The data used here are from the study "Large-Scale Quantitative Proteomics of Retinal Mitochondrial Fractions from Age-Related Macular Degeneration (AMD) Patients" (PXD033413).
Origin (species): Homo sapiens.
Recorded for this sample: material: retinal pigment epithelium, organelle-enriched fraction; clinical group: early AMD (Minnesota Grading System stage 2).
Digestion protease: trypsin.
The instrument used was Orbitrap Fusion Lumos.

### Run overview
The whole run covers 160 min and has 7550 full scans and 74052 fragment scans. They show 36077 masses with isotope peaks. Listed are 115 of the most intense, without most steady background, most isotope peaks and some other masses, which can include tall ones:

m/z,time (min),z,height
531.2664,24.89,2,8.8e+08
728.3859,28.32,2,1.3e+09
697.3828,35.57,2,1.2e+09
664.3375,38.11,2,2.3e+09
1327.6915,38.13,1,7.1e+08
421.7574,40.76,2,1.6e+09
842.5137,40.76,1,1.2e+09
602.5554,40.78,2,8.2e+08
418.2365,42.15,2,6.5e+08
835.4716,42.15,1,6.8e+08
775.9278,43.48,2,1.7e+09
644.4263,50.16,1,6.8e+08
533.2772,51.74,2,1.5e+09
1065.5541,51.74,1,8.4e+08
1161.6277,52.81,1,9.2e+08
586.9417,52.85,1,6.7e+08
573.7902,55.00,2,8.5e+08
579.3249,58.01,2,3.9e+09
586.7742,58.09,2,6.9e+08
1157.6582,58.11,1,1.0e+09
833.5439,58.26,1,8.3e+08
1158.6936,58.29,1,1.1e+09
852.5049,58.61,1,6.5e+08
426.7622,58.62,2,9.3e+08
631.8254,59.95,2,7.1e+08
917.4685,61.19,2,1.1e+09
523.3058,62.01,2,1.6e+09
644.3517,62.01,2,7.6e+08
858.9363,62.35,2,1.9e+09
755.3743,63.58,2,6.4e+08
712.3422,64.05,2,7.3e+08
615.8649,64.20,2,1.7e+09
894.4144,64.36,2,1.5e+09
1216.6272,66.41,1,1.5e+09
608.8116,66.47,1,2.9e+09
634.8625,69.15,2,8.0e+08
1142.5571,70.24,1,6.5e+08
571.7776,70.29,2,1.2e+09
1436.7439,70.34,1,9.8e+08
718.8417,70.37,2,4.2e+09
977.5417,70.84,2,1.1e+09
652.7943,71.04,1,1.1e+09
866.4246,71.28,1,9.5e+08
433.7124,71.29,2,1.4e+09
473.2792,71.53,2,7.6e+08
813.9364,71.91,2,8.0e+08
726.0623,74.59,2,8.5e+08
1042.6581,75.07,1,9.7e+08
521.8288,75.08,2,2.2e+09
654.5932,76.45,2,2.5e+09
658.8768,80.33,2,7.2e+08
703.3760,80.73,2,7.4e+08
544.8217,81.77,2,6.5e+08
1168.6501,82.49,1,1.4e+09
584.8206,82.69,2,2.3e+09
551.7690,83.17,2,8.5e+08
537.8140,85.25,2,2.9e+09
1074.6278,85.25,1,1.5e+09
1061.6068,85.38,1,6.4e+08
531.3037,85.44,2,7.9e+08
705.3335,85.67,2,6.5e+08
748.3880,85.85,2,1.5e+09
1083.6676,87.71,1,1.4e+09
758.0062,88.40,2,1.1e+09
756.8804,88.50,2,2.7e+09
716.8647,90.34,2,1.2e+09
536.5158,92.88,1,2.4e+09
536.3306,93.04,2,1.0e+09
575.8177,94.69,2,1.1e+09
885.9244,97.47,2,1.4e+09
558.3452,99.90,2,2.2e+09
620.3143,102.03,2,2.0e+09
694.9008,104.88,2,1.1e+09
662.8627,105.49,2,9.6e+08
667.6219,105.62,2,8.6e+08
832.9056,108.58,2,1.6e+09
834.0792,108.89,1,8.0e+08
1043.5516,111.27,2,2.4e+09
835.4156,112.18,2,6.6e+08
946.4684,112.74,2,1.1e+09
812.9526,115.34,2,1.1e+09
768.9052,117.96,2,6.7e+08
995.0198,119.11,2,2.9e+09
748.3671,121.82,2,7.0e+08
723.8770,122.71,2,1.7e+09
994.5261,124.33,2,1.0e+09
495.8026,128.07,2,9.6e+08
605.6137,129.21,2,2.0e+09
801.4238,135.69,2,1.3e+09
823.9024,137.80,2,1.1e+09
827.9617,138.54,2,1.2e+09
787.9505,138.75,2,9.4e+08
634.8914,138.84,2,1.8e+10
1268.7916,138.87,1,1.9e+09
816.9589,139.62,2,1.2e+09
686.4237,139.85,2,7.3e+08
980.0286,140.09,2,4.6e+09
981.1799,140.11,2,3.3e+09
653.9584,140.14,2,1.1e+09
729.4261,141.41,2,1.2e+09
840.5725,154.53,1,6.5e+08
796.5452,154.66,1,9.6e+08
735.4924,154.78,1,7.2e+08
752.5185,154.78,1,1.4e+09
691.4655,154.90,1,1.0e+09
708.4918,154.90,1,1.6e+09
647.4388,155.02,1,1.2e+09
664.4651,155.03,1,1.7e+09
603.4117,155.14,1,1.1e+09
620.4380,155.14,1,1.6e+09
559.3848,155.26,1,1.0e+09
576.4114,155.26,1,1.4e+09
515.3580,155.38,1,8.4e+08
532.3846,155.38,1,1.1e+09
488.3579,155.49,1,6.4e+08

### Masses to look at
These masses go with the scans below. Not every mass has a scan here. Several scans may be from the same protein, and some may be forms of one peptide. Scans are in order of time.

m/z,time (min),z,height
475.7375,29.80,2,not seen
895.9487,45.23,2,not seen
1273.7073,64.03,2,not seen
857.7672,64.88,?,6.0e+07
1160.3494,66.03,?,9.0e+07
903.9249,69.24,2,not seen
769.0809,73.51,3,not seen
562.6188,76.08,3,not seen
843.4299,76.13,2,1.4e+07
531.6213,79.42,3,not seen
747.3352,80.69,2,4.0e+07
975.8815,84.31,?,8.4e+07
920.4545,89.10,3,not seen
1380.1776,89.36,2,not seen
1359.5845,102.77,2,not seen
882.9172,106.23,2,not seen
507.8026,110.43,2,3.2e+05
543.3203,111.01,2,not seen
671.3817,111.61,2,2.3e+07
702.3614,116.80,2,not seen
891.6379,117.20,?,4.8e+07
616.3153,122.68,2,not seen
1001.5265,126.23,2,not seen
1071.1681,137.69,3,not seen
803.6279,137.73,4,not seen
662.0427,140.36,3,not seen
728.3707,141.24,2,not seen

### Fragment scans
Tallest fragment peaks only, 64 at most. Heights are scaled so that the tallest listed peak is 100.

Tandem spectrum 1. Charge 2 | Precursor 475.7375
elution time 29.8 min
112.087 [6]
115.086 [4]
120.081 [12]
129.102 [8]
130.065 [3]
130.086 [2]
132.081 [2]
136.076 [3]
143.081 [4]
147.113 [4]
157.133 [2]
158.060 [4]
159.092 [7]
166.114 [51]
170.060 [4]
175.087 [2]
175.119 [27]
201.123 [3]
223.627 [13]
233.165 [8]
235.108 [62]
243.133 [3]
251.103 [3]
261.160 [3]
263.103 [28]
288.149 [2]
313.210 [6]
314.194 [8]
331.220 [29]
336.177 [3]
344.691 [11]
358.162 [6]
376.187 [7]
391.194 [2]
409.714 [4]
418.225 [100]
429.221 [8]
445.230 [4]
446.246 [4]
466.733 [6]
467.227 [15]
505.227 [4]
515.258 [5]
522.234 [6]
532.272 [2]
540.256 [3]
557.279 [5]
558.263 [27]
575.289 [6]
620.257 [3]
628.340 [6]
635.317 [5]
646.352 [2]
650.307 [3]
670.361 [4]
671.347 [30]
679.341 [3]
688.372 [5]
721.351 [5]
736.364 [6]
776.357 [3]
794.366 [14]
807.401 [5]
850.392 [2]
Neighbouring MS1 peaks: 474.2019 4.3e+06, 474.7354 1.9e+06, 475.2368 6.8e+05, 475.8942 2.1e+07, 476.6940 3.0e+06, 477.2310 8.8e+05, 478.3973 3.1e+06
Candidate: DFLEDRR
Reliability: almost certain
Other candidates: none close
Fragment assignments:
- y1, 175.119
- y2, 331.220
- y3, 446.246
- y4, 575.289
- y4^2, 288.149
- y5, 688.372
- y5^2, 344.691
- y6^2, 418.225
- b2, 263.103
- b3, 376.187
- b4, 505.227
- b5, 620.257
- b6, 776.357
- y2-H2O, 313.210
- y2-NH3, 314.194
- y3-NH3, 429.221
- y4-H2O, 557.279
- y4-NH3, 558.263
- y5-H2O, 670.361
- y5-NH3, 671.347
- y5-NH3^2, 336.177
- y6-NH3^2, 409.714
- a2, 235.108
- precursor-H2O^2, 466.733
- precursor-NH3^2, 467.227
- int FL-CO, 233.165
- int LE, 243.133
- int FL, 261.160
- int LED, 358.162
- immonium R-NH3, 112.087
- immonium F, 120.081

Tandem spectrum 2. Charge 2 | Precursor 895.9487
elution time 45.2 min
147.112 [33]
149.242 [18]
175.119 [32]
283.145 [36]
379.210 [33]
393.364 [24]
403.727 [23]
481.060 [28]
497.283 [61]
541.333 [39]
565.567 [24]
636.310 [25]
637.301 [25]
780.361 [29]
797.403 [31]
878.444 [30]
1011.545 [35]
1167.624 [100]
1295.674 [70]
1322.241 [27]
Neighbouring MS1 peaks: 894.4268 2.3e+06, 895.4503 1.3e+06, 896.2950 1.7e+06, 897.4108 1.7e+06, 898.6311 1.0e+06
Candidate: SEAAHQGVITWNPPQR
Reliability: highly likely
Other candidates: none close
Fragment assignments:
- y1, 175.119
- y4, 497.283
- y6, 797.403
- y10, 1167.624
- y11, 1295.674
- b8, 780.361

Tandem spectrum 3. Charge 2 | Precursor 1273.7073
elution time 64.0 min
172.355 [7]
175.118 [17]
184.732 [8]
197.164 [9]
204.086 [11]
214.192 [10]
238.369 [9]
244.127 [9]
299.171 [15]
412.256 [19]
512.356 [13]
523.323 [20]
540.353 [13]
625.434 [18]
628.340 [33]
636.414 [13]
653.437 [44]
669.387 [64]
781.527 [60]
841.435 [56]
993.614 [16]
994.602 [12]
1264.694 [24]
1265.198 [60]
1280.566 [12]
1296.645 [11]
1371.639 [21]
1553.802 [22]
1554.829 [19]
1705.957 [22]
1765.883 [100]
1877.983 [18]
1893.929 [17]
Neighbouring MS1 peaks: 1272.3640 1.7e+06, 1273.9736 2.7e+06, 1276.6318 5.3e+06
Candidate: KIANLLKPDKEIVQDGDHMIIR
Reliability: highly likely
Other candidates: none close
Fragment assignments:
- y1, 175.118
- y5, 669.387
- y7, 841.435
- y13, 1553.802
- y15, 1765.883
- b5, 540.353
- b6, 653.437
- b7, 781.527
- b9, 993.614
- b15, 1705.957
- b5-NH3, 523.323
- b6-NH3, 636.414
- a2, 214.192
- a5, 512.356
- a6, 625.434
- precursor-H2O^2, 1264.694
- precursor-NH3^2, 1265.198
- int DK, 244.127
- int IAN, 299.171
- int IANL, 412.256

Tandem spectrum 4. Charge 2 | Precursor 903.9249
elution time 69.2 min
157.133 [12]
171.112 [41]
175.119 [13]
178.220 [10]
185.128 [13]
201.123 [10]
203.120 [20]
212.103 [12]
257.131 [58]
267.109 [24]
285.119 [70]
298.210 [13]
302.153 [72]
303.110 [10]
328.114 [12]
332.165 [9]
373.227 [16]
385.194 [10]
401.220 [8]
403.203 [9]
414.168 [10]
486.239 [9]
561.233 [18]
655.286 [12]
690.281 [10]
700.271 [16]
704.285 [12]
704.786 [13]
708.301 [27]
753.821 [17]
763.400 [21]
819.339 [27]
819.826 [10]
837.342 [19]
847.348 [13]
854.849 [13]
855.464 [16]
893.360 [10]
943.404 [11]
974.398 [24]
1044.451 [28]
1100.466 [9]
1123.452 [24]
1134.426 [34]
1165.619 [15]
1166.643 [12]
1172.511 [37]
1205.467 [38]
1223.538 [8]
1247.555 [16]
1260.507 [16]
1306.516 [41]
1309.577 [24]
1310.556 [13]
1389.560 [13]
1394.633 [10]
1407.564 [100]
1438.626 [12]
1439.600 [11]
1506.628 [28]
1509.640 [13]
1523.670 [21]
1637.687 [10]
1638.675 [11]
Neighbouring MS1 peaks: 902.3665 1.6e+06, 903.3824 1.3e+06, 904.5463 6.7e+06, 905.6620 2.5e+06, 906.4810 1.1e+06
Candidate: ALIAEHQTFMEEMTR
Reliability: almost certain
Other candidates: none close
Fragment assignments:
- y1, 175.119
- y7, 943.404
- y8, 1044.451
- y9, 1172.511
- y10, 1309.577
- y10^2, 655.286
- y11, 1438.626
- y12, 1509.640
- b2, 185.128
- b3, 298.210
- b7, 763.400
- a2, 157.133

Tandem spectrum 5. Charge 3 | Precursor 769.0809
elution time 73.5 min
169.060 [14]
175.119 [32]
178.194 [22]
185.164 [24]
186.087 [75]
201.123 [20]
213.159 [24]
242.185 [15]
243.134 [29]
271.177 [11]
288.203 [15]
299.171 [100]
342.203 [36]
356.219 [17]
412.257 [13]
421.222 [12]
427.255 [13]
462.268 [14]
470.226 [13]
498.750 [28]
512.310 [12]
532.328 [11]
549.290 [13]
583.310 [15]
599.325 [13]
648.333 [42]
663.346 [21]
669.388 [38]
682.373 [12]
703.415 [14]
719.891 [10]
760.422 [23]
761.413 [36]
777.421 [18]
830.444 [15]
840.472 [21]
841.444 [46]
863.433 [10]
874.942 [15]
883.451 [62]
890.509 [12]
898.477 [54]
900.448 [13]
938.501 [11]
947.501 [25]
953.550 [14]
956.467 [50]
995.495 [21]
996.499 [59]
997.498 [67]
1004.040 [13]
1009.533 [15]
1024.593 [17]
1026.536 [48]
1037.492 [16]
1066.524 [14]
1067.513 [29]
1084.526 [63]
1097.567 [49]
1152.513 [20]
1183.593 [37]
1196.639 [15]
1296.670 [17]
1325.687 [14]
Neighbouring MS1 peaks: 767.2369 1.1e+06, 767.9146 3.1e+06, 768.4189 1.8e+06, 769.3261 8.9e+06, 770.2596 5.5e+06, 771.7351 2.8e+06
Against scan 3, the neutral mass is about 241.18 Da lighter. Recurring here: that scan's y1, y5 and y7. Shifted by that mass: that scan's b5 to 299.171 (b3 here), b6 to 412.257 (b4 here).
Candidate: ANLLKPDKEIVQDGDHMIIR
Reliability: almost certain
Other candidates: none close
Fragment assignments:
- y1, 175.119
- y2, 288.203
- y4, 532.328
- y5, 669.388
- y7, 841.444
- y7^2, 421.222
- y8, 956.467
- y9, 1084.526
- y10, 1183.593
- y11, 1296.670
- y13^2, 777.421
- y15^2, 883.451
- y16^2, 947.501
- y17^2, 1004.040
- b2, 186.087
- b3, 299.171
- b4, 412.257
- b14^2, 761.413
- b18^2, 1009.533
- y8-NH3^2, 470.226
- y9-H2O, 1066.524
- y9-NH3, 1067.513
- y15-NH3^2, 874.942
- y16-H2O^2, 938.501
- b2-NH3, 169.060
- a3, 271.177
- int IV-CO, 185.164
- int IV, 213.159
- int LK, 242.185
- int EI, 243.134
- int EIV, 342.203
- int PDKEI, 583.310

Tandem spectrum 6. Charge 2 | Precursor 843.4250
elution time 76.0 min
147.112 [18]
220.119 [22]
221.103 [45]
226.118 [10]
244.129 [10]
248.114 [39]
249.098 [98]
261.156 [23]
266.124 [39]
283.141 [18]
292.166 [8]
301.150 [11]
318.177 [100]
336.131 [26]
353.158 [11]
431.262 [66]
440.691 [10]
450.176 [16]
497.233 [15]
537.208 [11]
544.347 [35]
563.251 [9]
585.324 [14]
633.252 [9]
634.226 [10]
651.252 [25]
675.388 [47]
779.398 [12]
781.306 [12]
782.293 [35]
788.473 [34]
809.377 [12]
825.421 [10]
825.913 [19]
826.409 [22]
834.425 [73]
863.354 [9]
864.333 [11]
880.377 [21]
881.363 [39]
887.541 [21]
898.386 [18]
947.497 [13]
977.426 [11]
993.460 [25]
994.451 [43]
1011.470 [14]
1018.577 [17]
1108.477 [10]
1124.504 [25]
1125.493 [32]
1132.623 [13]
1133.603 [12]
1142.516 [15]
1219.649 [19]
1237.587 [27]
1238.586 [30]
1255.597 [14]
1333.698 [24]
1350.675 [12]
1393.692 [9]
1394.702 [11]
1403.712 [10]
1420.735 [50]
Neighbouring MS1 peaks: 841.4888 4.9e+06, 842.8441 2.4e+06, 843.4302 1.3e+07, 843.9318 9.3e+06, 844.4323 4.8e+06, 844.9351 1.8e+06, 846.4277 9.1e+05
Candidate: QHSNSNMVIMLIGNK
Reliability: almost certain
Other candidates: none close
Fragment assignments:
- y1, 147.112
- y2, 261.156
- y3, 318.177
- y4, 431.262
- y5, 544.347
- y6, 675.388
- y7, 788.473
- y8, 887.541
- y9, 1018.577
- y10, 1132.623
- y11, 1219.649
- y12, 1333.698
- y13, 1420.735
- y14^2, 779.398
- b2, 266.124
- b3, 353.158
- b8, 898.386
- b9, 1011.470
- b10, 1142.516
- b11, 1255.597
- y2-NH3, 244.129
- y3-NH3, 301.150
- y13-NH3, 1403.712
- b2-H2O, 248.114
- b2-NH3, 249.098
- b3-NH3, 336.131
- b4-NH3, 450.176
- b5-NH3, 537.208
- b6-NH3, 651.252
- b7-H2O, 781.306
- b7-NH3, 782.293
- b8-H2O, 880.377
- b8-NH3, 881.363
- b8-H2O^2, 440.691
- b9-H2O, 993.460
- b9-NH3, 994.451
- b9-H2O^2, 497.233
- b10-H2O, 1124.504
- b10-NH3, 1125.493
- b10-NH3^2, 563.251
- b11-H2O, 1237.587
- b12-H2O, 1350.675
- precursor-H2O^2, 834.425
- b11-H2O iso1, 1238.586

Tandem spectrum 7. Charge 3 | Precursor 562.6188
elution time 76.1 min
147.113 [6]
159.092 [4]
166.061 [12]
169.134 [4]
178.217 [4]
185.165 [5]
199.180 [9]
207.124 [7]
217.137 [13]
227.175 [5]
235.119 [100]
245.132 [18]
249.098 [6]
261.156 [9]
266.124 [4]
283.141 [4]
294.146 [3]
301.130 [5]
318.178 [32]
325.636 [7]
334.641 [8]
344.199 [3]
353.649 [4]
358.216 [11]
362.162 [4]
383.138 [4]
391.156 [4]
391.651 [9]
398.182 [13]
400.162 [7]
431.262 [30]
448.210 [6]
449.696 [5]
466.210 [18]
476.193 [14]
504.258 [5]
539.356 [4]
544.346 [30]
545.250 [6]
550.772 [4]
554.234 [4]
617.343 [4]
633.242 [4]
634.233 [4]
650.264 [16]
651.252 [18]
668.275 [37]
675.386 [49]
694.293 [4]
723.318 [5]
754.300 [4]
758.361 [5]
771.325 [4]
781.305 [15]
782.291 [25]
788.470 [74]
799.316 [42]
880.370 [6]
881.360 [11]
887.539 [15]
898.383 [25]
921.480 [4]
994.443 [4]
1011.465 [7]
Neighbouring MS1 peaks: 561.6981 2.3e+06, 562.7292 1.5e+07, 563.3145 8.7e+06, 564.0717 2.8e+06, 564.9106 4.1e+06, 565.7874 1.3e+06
Same neutral mass as scan 6, at another charge and at about the same time. The peaks in common include that scan's y1, y2, y3, y4, y5, y6, y7 and y8.
Candidate: QHSNSNMVIMLIGNK
Reliability: almost certain
Other candidates: none close
Fragment assignments:
- y1, 147.113
- y2, 261.156
- y3, 318.178
- y4, 431.262
- y5, 544.346
- y6, 675.386
- y7, 788.470
- y8, 887.539
- b2, 266.124
- b5, 554.234
- b6, 668.275
- b6^2, 334.641
- b7, 799.316
- b7^2, 400.162
- b8, 898.383
- b8^2, 449.696
- b9, 1011.465
- b2-NH3, 249.098
- b6-H2O, 650.264
- b6-NH3, 651.252
- b6-H2O^2, 325.636
- b7-H2O, 781.305
- b7-NH3, 782.291
- b7-H2O^2, 391.156
- b7-NH3^2, 391.651
- b8-H2O, 880.370
- b8-NH3, 881.360
- b9-NH3, 994.443
- a7, 771.325
- int LI-CO, 199.180
- int IM-CO, 217.137
- int LI, 227.175
- int IM, 245.132
- int MVI, 344.199
- int IML, 358.216

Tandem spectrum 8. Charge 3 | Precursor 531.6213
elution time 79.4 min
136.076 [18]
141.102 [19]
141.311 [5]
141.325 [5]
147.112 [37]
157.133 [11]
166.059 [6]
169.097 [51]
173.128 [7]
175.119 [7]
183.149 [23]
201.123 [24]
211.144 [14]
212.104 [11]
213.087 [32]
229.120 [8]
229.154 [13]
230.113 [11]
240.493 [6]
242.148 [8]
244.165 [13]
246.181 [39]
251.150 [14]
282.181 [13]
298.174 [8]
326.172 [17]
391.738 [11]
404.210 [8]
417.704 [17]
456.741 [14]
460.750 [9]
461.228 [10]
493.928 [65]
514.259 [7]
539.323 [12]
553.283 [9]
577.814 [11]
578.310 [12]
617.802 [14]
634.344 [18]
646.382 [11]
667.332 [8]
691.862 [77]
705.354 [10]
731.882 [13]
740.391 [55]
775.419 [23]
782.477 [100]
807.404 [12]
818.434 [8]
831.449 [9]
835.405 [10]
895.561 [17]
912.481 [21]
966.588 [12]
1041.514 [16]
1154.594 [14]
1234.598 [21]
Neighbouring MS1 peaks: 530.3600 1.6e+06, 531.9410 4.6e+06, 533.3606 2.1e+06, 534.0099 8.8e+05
Candidate: LPN[+0.9840]LLEHESLAEVK
Reliability: almost certain
Other candidates: none close
Fragment assignments:
- y1, 147.112
- y2, 246.181
- y6, 646.382
- y7, 775.419
- y8, 912.481
- y8^2, 456.741
- y9, 1041.514
- y10, 1154.594
- y10^2, 577.814
- y11^2, 634.344
- y12^2, 691.862
- y13^2, 740.391
- y13^3, 493.928
- b2, 211.144
- b3, 326.172
- b7, 818.434
- y2-NH3, 229.154
- y13-NH3^2, 731.882
- a2, 183.149
- a3, 298.174
- int SL-CO, 173.128
- int SL, 201.123
- int PN[+0.9840], 213.087
- int N[+0.9840]L, 229.120
- int PN[+0.9840]LLEH, 705.354
- y10^2 iso1, 578.310

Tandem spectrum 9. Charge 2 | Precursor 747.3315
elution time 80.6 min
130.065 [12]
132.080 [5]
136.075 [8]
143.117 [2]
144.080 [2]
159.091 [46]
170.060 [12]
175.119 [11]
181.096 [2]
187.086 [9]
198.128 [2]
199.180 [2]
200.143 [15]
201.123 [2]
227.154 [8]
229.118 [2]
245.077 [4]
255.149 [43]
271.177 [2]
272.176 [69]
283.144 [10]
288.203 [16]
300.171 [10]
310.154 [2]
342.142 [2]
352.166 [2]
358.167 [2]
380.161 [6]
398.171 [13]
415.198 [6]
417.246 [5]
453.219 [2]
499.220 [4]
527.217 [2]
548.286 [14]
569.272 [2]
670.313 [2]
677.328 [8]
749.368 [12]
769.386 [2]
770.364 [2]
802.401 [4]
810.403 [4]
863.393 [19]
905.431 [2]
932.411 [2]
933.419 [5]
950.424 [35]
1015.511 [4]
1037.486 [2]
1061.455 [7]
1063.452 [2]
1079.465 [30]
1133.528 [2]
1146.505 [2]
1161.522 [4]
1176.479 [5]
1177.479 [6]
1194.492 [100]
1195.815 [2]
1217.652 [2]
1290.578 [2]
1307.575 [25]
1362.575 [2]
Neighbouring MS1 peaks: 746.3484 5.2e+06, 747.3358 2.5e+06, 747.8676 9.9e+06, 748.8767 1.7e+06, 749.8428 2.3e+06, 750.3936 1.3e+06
Candidate: WLDESDAEMELR
Reliability: almost certain
Other candidates: none close
Fragment assignments:
- y1, 175.119
- y2, 288.203
- y3, 417.246
- y4, 548.286
- y5, 677.328
- y7, 863.393
- y8, 950.424
- y9, 1079.465
- y10, 1194.492
- y11, 1307.575
- b2, 300.171
- b3, 415.198
- y2-NH3, 271.177
- y8-H2O, 932.411
- y9-H2O, 1061.455
- y10-H2O, 1176.479
- a2, 272.176
- int LD-CO, 201.123
- int LD, 229.118
- int DE, 245.077
- immonium W, 159.091
- y10-H2O iso1, 1177.479

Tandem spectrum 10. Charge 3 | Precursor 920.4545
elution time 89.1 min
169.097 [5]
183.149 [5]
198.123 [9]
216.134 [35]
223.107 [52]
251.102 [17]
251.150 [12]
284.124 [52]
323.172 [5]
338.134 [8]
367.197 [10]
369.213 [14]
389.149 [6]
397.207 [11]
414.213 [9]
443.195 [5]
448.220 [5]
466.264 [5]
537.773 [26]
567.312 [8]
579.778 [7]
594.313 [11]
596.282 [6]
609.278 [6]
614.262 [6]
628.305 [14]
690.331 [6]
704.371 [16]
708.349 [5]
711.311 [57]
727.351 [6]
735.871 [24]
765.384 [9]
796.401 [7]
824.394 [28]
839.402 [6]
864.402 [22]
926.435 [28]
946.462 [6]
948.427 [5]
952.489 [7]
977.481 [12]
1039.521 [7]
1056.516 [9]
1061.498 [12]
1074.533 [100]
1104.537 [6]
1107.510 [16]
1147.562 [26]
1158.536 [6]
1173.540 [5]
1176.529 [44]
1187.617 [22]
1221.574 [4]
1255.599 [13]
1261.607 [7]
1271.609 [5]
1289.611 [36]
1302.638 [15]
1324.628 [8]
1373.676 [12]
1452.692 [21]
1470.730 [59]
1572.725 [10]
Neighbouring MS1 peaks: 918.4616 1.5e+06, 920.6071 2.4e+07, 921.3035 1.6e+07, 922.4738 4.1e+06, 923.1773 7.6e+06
Candidate: SYSKPPQC[+57.0215]LDIPADLPLC[+57.0215]HTVGYK
Reliability: almost certain
Other candidates: none close
Fragment assignments:
- y3, 367.197
- y4, 466.264
- y5, 567.312
- y6, 704.371
- y7, 864.402
- y8, 977.481
- y9, 1074.533
- y9^2, 537.773
- y10, 1187.617
- y10^2, 594.313
- y11, 1302.638
- y12, 1373.676
- y13, 1470.730
- y13^2, 735.871
- b2, 251.102
- b3, 338.134
- b8, 948.427
- b9, 1061.498
- b10, 1176.529
- b11, 1289.611
- b14, 1572.725
- b20^2, 1147.562
- y9-H2O, 1056.516
- y13-NH3^2, 727.351
- b4-H2O, 448.220
- b10-H2O, 1158.536
- b11-H2O, 1271.609
- a2, 223.107
- int PA, 169.097
- int SK-H2O, 198.123
- int SK, 216.134
- int PAD, 284.124
- int PPQ, 323.172
- int C[+57.0215]LD, 389.149
- int DIPA, 397.207
- int PPQC[+57.0215]L, 596.282
- int PLC[+57.0215]HT, 609.278
- int PQC[+57.0215]LD, 614.262
- int PLC[+57.0215]HTV, 708.349
- int PPQC[+57.0215]LD, 711.311

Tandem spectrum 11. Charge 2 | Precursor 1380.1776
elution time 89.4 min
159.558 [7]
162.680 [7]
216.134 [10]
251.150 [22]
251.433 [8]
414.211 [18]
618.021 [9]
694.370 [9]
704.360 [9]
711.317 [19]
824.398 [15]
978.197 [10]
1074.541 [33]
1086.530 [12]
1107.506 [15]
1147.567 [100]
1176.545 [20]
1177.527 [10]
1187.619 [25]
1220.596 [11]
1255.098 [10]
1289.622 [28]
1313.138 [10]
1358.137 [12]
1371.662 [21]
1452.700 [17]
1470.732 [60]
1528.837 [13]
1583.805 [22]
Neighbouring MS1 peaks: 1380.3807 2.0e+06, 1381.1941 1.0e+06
The same neutral mass as scan 10, in a different charge state and at about the same time. Recurring here: scan 10's b10, b11, b20^2, y6, y9, y10 and y13.
Candidate: SYSKPPQC[+57.0215]LDIPADLPLC[+57.0215]HTVGYK
Reliability: highly likely
Other candidates: none close
Fragment assignments:
- y6, 704.360
- y9, 1074.541
- y10, 1187.619
- y13, 1470.732
- y14, 1583.805
- b10, 1176.545
- b11, 1289.622
- b20^2, 1147.567
- precursor-NH3^2, 1371.662
- int SK, 216.134
- int PPQC[+57.0215]LD, 711.317

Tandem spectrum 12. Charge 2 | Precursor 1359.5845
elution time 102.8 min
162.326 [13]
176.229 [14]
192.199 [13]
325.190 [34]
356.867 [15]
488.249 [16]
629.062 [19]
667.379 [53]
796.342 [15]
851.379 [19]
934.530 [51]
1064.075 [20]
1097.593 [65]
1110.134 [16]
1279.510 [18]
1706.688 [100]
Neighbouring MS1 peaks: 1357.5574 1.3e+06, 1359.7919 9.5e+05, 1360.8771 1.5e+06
Candidate: YTPYPNLYPDQSPSEDWTMEER
Reliability: about even
Other candidates: none close
Fragment assignments:
- y6, 851.379
- y10, 1279.510
- y14, 1706.688
- int YPNL, 488.249

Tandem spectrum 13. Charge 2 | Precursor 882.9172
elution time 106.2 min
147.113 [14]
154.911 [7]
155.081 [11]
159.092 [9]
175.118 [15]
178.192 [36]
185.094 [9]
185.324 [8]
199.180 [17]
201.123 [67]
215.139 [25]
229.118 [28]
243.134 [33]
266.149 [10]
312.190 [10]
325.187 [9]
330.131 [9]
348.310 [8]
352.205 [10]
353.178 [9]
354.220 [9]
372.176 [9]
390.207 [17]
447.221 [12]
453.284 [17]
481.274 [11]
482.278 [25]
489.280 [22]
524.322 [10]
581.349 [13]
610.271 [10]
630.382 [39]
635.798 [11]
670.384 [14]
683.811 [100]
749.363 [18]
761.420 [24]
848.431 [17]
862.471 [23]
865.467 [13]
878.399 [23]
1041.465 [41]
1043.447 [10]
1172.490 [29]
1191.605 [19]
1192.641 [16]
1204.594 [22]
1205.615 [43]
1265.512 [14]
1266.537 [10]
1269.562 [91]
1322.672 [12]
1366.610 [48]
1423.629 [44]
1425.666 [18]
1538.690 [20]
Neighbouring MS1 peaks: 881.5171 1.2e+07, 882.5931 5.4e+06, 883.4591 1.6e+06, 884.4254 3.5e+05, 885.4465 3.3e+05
Candidate: DILGPPMYEMEVSQR
Reliability: almost certain
Other candidates: none close
Fragment assignments:
- y1, 175.118
- y3, 390.207
- y4, 489.280
- y6, 749.363
- y7, 878.399
- y8, 1041.465
- y9, 1172.490
- y10, 1269.562
- y11, 1366.610
- y11^2, 683.811
- y12, 1423.629
- b2, 229.118
- a2, 201.123
- int GP, 155.081
Probably mixed in: LEEAMSELTMPSSVLK [z=2] - y1 147.113, b2 243.134, b3 372.176, y6 630.382, y7 761.420, y8 862.471, y12 1322.672

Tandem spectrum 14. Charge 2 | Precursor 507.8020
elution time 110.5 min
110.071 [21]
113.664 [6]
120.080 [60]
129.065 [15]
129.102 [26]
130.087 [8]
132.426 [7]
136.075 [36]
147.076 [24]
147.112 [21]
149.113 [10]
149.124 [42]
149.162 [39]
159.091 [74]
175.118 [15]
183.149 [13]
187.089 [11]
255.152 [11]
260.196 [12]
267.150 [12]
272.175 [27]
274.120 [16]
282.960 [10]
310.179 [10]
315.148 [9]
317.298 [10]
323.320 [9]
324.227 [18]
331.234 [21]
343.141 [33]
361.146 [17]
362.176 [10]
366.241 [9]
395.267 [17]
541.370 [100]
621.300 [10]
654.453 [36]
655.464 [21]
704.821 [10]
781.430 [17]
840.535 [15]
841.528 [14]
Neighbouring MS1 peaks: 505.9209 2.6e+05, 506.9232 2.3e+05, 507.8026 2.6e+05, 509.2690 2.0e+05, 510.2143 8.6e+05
Candidate: SSWLPLLAK
Reliability: almost certain
Other candidates: none close
Fragment assignments:
- y1, 147.112
- y3, 331.234
- y5, 541.370
- y6, 654.453
- y7, 840.535
- b3, 361.146
- y1-H2O, 129.102
- y1-NH3, 130.087
- b3-H2O, 343.141
- a2, 147.076
- int LPL, 324.227
- int PLLA, 395.267
- immonium W, 159.091

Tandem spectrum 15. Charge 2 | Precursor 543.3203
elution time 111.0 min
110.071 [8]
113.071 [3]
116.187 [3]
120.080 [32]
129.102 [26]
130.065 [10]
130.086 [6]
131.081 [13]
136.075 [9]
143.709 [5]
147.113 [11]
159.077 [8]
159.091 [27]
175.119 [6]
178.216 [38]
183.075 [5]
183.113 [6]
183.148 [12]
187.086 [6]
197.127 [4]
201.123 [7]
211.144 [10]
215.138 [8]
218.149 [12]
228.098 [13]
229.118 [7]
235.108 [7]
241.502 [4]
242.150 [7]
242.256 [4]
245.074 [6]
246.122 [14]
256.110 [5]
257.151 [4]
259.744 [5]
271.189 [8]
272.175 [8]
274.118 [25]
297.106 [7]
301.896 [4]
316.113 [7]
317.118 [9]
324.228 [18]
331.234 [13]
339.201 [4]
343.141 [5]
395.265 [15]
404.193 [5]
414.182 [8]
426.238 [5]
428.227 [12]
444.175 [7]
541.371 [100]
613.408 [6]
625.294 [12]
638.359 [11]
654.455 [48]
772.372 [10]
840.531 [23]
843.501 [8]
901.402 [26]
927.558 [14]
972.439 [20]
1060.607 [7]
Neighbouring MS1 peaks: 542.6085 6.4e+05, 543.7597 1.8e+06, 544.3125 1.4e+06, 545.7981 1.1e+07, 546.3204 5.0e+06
Compared with scan 14, this peptide measures about 71.04 Da heavier. Shared peaks include that scan's y1, y3, y5, y6 and y7.
Candidate: ASSWLPLLAK
Reliability: almost certain
Other candidates: none close
Fragment assignments:
- y1, 147.113
- y2, 218.149
- y3, 331.234
- y5, 541.371
- y5^2, 271.189
- y6, 654.455
- y7, 840.531
- y8, 927.558
- b2, 159.077
- y1-H2O, 129.102
- y1-NH3, 130.086
- y2-NH3, 201.123
- b3-H2O, 228.098
- b4-H2O, 414.182
- a2, 131.081
- int LPL, 324.228
- int PLLA, 395.265
- immonium W, 159.091

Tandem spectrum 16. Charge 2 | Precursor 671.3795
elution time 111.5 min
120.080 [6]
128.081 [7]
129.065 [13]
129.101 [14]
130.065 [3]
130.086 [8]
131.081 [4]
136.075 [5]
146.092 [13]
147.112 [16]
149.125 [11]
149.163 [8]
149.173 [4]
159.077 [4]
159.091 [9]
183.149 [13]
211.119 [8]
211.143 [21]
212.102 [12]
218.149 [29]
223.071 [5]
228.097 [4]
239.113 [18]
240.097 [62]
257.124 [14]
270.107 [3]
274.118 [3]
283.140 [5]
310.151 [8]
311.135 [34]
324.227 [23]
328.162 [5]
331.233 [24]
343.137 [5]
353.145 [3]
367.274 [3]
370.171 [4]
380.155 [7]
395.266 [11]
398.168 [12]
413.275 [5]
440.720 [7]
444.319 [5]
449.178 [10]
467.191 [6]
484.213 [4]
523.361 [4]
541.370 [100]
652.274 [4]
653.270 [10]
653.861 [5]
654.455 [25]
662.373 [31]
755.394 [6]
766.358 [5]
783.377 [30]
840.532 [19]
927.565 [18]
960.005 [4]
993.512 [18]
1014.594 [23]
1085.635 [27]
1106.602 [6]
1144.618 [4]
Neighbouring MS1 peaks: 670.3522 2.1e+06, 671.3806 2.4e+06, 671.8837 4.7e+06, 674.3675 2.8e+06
Relative to scan 15, the neutral mass is about 256.12 Da heavier. The peaks in common include that scan's y1, y2, y3, y5, y6, y7 and y8.
Candidate: QQASSWLPLLAK
Reliability: almost certain
Other candidates: none close
Fragment assignments:
- y1, 147.112
- y2, 218.149
- y3, 331.233
- y4, 444.319
- y5, 541.370
- y6, 654.455
- y7, 840.532
- y8, 927.565
- y9, 1014.594
- y10, 1085.635
- b2, 257.124
- b3, 328.162
- y1-H2O, 129.101
- y1-NH3, 130.086
- b2-H2O, 239.113
- b2-NH3, 240.097
- b3-H2O, 310.151
- b3-NH3, 311.135
- b4-NH3, 398.168
- b5-H2O, 484.213
- b7-H2O, 783.377
- b9-H2O, 993.512
- b10-H2O, 1106.602
- precursor-H2O^2, 662.373
- int AS-CO, 131.081
- int AS, 159.077
- int LP-CO, 183.149
- int LP, 211.143
- int SW, 274.118
- int LPL, 324.227
- int PLLA, 395.266
- immonium W, 159.091

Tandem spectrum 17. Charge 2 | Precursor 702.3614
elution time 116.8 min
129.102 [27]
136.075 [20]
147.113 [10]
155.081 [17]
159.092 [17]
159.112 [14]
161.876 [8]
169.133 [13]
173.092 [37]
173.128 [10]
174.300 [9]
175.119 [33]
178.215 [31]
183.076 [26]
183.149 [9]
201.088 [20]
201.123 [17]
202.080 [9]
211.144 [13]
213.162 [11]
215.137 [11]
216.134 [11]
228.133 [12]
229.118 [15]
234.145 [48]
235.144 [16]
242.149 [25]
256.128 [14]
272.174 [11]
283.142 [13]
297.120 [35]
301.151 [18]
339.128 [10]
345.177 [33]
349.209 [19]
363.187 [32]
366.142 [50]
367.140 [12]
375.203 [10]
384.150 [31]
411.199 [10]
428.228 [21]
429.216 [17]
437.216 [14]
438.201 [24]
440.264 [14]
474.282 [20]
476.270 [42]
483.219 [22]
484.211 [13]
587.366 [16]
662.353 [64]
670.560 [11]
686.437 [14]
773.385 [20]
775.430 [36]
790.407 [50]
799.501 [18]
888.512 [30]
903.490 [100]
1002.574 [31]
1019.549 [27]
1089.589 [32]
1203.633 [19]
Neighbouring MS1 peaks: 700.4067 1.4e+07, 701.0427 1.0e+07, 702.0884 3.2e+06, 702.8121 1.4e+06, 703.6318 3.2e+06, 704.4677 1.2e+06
Candidate: EANSVLQWLESK
Reliability: almost certain
Other candidates: none close
Fragment assignments:
- y1, 147.113
- y2, 234.145
- y3, 363.187
- y4, 476.270
- y5, 662.353
- y6, 790.407
- y7, 903.490
- y8, 1002.574
- y9, 1089.589
- y10, 1203.633
- b2, 201.088
- y1-H2O, 129.102
- y2-H2O, 216.134
- y3-H2O, 345.177
- y6-NH3, 773.385
- b2-H2O, 183.076
- b3-H2O, 297.120
- b4-H2O, 384.150
- b5-H2O, 483.219
- b5-NH3, 484.211
- a2, 173.092
- int NS, 202.080
- int LQ, 242.149
- int NSV-H2O, 283.142
- int NSV, 301.151
- int LQW, 428.228
- int WLE, 429.216
- immonium W, 159.092

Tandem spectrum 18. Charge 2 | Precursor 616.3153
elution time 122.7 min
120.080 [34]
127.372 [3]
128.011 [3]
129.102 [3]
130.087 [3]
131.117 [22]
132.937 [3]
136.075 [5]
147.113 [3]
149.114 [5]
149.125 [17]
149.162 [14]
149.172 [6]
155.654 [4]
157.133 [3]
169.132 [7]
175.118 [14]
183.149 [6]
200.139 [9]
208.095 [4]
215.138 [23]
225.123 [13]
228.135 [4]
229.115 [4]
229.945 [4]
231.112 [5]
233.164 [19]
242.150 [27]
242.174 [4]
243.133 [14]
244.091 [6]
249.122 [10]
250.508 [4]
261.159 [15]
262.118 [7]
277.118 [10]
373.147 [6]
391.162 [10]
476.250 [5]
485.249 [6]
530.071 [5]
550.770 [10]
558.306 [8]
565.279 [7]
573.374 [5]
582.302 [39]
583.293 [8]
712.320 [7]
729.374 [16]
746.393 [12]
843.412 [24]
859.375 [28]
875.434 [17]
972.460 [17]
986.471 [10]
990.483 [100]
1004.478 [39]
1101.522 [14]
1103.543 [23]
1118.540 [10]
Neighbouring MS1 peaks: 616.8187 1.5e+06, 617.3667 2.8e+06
Candidate: IQFNFPYFR
Reliability: almost certain
Other candidates: none close
Fragment assignments:
- y1, 175.118
- y3, 485.249
- y4, 582.302
- y5, 729.374
- y6, 843.412
- y7, 990.483
- y8, 1118.540
- b2, 242.150
- y4-NH3, 565.279
- y8-NH3, 1101.522
- b2-NH3, 225.123
- int FN, 262.118
- immonium F, 120.080
- immonium Y, 136.075
Probably mixed in: LEFENLVEETSHFVR [z=3] - b2 243.133, y6 746.393, y7 875.434, y8 1004.478, y9 1103.543

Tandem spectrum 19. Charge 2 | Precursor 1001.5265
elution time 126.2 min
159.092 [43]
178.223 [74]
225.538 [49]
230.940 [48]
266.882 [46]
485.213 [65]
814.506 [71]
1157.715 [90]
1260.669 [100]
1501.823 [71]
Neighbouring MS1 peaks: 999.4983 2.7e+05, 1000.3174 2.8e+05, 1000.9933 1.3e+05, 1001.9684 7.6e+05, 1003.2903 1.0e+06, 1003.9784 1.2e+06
Candidate: EANSVLQWLESKEEVLK
Reliability: about even
Other candidates: none close
Fragment assignments:
- y10, 1260.669
- y12, 1501.823
- immonium W, 159.092

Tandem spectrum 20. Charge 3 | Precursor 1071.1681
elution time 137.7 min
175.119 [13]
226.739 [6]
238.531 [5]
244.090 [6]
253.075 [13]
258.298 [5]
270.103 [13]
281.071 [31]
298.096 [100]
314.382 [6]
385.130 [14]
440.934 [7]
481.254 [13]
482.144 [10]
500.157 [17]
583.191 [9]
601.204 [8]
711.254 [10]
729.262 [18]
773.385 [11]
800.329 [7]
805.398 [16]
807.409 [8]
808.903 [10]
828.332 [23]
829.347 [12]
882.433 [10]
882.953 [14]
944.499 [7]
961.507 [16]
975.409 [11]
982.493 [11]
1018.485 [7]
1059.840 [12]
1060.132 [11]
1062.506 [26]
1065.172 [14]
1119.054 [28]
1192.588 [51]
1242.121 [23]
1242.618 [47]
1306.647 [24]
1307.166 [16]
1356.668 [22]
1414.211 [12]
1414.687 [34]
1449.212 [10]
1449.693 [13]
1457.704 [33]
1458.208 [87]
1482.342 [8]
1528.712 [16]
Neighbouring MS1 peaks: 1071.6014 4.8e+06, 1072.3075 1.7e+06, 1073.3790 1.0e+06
Candidate: C[+57.0215]HSDTQVFLC[+57.0215]SLFAPVC[+57.0215]LDRPIYPC[+57.0215]R
Reliability: almost certain
Other candidates: none close
Fragment assignments:
- y1, 175.119
- y6, 805.398
- y7, 961.507
- y7^2, 481.254
- y12^2, 773.385
- y13^2, 808.903
- y14^2, 882.433
- y16^2, 982.493
- y17^2, 1062.506
- y18^2, 1119.054
- y19^2, 1192.588
- y20^2, 1242.121
- y22^2, 1356.668
- y23^2, 1414.211
- y24^2, 1457.704
- b2, 298.096
- b3, 385.130
- b4, 500.157
- b5, 601.204
- b6, 729.262
- b7, 828.332
- b8, 975.409
- y24-NH3^2, 1449.212
- b4-H2O, 482.144
- b5-H2O, 583.191
- b6-H2O, 711.254
- a2, 270.103
- a7, 800.329
- precursor-H2O^3, 1065.172
- y20^2 iso1, 1242.618
- y24^2 iso1, 1458.208

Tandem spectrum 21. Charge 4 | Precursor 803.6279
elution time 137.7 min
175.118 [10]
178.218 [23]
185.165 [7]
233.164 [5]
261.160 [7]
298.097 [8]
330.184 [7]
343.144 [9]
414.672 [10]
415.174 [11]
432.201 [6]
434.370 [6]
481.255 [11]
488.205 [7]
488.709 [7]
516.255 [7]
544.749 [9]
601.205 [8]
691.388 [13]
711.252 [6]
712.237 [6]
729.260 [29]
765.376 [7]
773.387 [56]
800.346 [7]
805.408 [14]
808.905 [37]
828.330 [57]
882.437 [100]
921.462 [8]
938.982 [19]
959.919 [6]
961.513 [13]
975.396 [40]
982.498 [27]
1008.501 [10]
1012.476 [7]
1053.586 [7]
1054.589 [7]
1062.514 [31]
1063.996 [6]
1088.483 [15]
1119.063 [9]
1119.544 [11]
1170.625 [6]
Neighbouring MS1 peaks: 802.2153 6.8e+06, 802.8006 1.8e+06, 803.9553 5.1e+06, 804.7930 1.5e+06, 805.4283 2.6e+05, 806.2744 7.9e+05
Same neutral mass as scan 20, in a different charge state and at about the same time. Shared peaks include that scan's y7, y7^2, y12^2, y13^2, y14^2, y16^2, y17^2 and y18^2.
Candidate: C[+57.0215]HSDTQVFLC[+57.0215]SLFAPVC[+57.0215]LDRPIYPC[+57.0215]R
Reliability: almost certain
Other candidates: none close
Fragment assignments:
- y1, 175.118
- y3, 432.201
- y6, 805.408
- y7, 961.513
- y7^2, 481.255
- y12^2, 773.387
- y13^2, 808.905
- y14^2, 882.437
- y15^2, 938.982
- y16^2, 982.498
- y17^2, 1062.514
- y18^2, 1119.063
- b2, 298.097
- b5, 601.205
- b6, 729.260
- b7, 828.330
- b7^2, 414.672
- b8, 975.396
- b8^2, 488.205
- b9, 1088.483
- b9^2, 544.749
- y3-NH3, 415.174
- b6-H2O, 711.252
- b6-NH3, 712.237
- int FL-CO, 233.164
- int FL, 261.160
- b8^2 iso1, 488.709

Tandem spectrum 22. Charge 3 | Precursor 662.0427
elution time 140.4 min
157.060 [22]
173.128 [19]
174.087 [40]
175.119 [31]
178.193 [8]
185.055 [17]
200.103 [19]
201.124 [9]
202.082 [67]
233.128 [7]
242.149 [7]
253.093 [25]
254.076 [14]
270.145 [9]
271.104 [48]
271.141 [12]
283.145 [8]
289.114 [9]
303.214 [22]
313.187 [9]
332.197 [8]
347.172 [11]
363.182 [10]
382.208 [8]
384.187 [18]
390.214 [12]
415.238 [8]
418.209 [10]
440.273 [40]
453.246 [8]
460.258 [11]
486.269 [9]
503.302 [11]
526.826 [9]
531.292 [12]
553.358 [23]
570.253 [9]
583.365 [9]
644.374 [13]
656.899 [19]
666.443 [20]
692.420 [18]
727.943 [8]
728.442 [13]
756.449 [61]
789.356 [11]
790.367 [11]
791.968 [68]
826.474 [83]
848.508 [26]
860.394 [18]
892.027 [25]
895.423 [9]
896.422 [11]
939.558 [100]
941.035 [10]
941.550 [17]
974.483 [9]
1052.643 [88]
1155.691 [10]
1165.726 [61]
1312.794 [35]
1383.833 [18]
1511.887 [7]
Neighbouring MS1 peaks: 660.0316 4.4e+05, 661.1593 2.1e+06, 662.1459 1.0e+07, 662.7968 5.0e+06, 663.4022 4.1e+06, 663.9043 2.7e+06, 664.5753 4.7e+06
Candidate: NSSLAGAAFLLLC[+57.0215]LLHKR
Reliability: almost certain
Other candidates: none close
Fragment assignments:
- y1, 175.119
- y2, 303.214
- y3, 440.273
- y4, 553.358
- y5, 666.443
- y6, 826.474
- y7, 939.558
- y8, 1052.643
- y8^2, 526.826
- y9, 1165.726
- y9^2, 583.365
- y10, 1312.794
- y10^2, 656.899
- y11, 1383.833
- y11^2, 692.420
- y12^2, 727.943
- y13, 1511.887
- y13^2, 756.449
- y14^2, 791.968
- y15^2, 848.508
- y16^2, 892.027
- b2, 202.082
- b3, 289.114
- b2-NH3, 185.055
- b3-H2O, 271.104
- b4-H2O, 384.187
- a2, 174.087
- int SL-CO, 173.128
- int AGA, 200.103
- int SL, 201.124
- int LAG, 242.149
- int AGAA, 271.141
- int LAGA, 313.187
- int AFL, 332.197
- int GAAF, 347.172
- y12^2 iso1, 728.442

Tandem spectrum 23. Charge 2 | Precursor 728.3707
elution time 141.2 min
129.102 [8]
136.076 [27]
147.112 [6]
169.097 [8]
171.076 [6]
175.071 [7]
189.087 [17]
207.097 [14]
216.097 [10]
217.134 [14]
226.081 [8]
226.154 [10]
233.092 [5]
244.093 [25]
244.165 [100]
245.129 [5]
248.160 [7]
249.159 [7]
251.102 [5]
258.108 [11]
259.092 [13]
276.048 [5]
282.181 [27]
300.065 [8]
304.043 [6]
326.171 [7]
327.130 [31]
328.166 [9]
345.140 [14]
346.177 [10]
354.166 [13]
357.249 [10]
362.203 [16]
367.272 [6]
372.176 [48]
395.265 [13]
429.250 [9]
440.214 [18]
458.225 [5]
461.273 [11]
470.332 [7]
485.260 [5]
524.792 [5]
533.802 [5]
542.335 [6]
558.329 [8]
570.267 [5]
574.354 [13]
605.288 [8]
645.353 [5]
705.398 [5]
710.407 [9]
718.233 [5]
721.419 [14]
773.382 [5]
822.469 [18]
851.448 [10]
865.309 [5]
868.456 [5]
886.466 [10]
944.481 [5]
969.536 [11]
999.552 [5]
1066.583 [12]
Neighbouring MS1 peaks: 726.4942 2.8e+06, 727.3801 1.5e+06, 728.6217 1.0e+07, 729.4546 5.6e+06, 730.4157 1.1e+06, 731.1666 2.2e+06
Candidate: no reliable match

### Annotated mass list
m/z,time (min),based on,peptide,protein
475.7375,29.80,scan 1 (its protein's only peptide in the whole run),DFLEDRR,HLA-DRB5 (rests on one peptide)
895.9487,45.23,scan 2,SEAAHQGVITWNPPQR,PTPRC
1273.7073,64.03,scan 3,KIANLLKPDKEIVQDGDHMIIR,RBP1
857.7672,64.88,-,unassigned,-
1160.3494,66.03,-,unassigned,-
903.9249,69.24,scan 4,ALIAEHQTFMEEMTR,MACF1 (or a close relative)
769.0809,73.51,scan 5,ANLLKPDKEIVQDGDHMIIR,RBP1
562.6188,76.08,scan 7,QHSNSNMVIMLIGNK,RAB2A
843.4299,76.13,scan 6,QHSNSNMVIMLIGNK,RAB2A
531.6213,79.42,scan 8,LPN[+0.9840]LLEHESLAEVK,SFRP5
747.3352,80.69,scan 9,WLDESDAEMELR,HACD3
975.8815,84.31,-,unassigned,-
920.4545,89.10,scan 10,SYSKPPQC[+57.0215]LDIPADLPLC[+57.0215]HTVGYK,SFRP5
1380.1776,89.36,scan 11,SYSKPPQC[+57.0215]LDIPADLPLC[+57.0215]HTVGYK,SFRP5
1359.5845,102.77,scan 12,YTPYPNLYPDQSPSEDWTMEER (uncertain),"CLCN6, if the peptide is right"
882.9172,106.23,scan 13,DILGPPMYEMEVSQR,LONP2
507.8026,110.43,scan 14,SSWLPLLAK,SFRP5
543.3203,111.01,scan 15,ASSWLPLLAK,SFRP5
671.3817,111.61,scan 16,QQASSWLPLLAK,SFRP5
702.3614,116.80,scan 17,EANSVLQWLESK,MACF1
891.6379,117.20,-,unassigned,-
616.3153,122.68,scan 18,IQFNFPYFR,CLCN6
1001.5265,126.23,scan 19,EANSVLQWLESKEEVLK (uncertain),"MACF1, if the peptide is right"
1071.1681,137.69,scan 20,C[+57.0215]HSDTQVFLC[+57.0215]SLFAPVC[+57.0215]LDRPIYPC[+57.0215]R,SFRP5
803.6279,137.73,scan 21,C[+57.0215]HSDTQVFLC[+57.0215]SLFAPVC[+57.0215]LDRPIYPC[+57.0215]R,SFRP5
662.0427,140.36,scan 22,NSSLAGAAFLLLC[+57.0215]LLHKR,ABCD3
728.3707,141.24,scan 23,unassigned,-

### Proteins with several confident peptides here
- Scans 3 and 5: 2 peptides of Retinol-binding protein 1 (RBP1, P09455). These scans cover residues 32-53 of its 135 residues.
- Scans 4 and 17: 2 peptides of Microtubule-actin cross-linking factor 1, isoforms 1/2/3/4/5 (MACF1, Q9UPN3). These scans cover residues 4473-4484 and 6918-6932 of its 7388 residues. 1 of the peptides could also come from a close relative. Scan 19 may belong here too.
- Scans 8, 10, 11, 14, 15, 16, 20 and 21: 6 peptides of Secreted frizzled-related protein 5 (SFRP5, Q5T4F7). These scans cover residues 46-69, 73-98 and 100-125 of its 317 residues.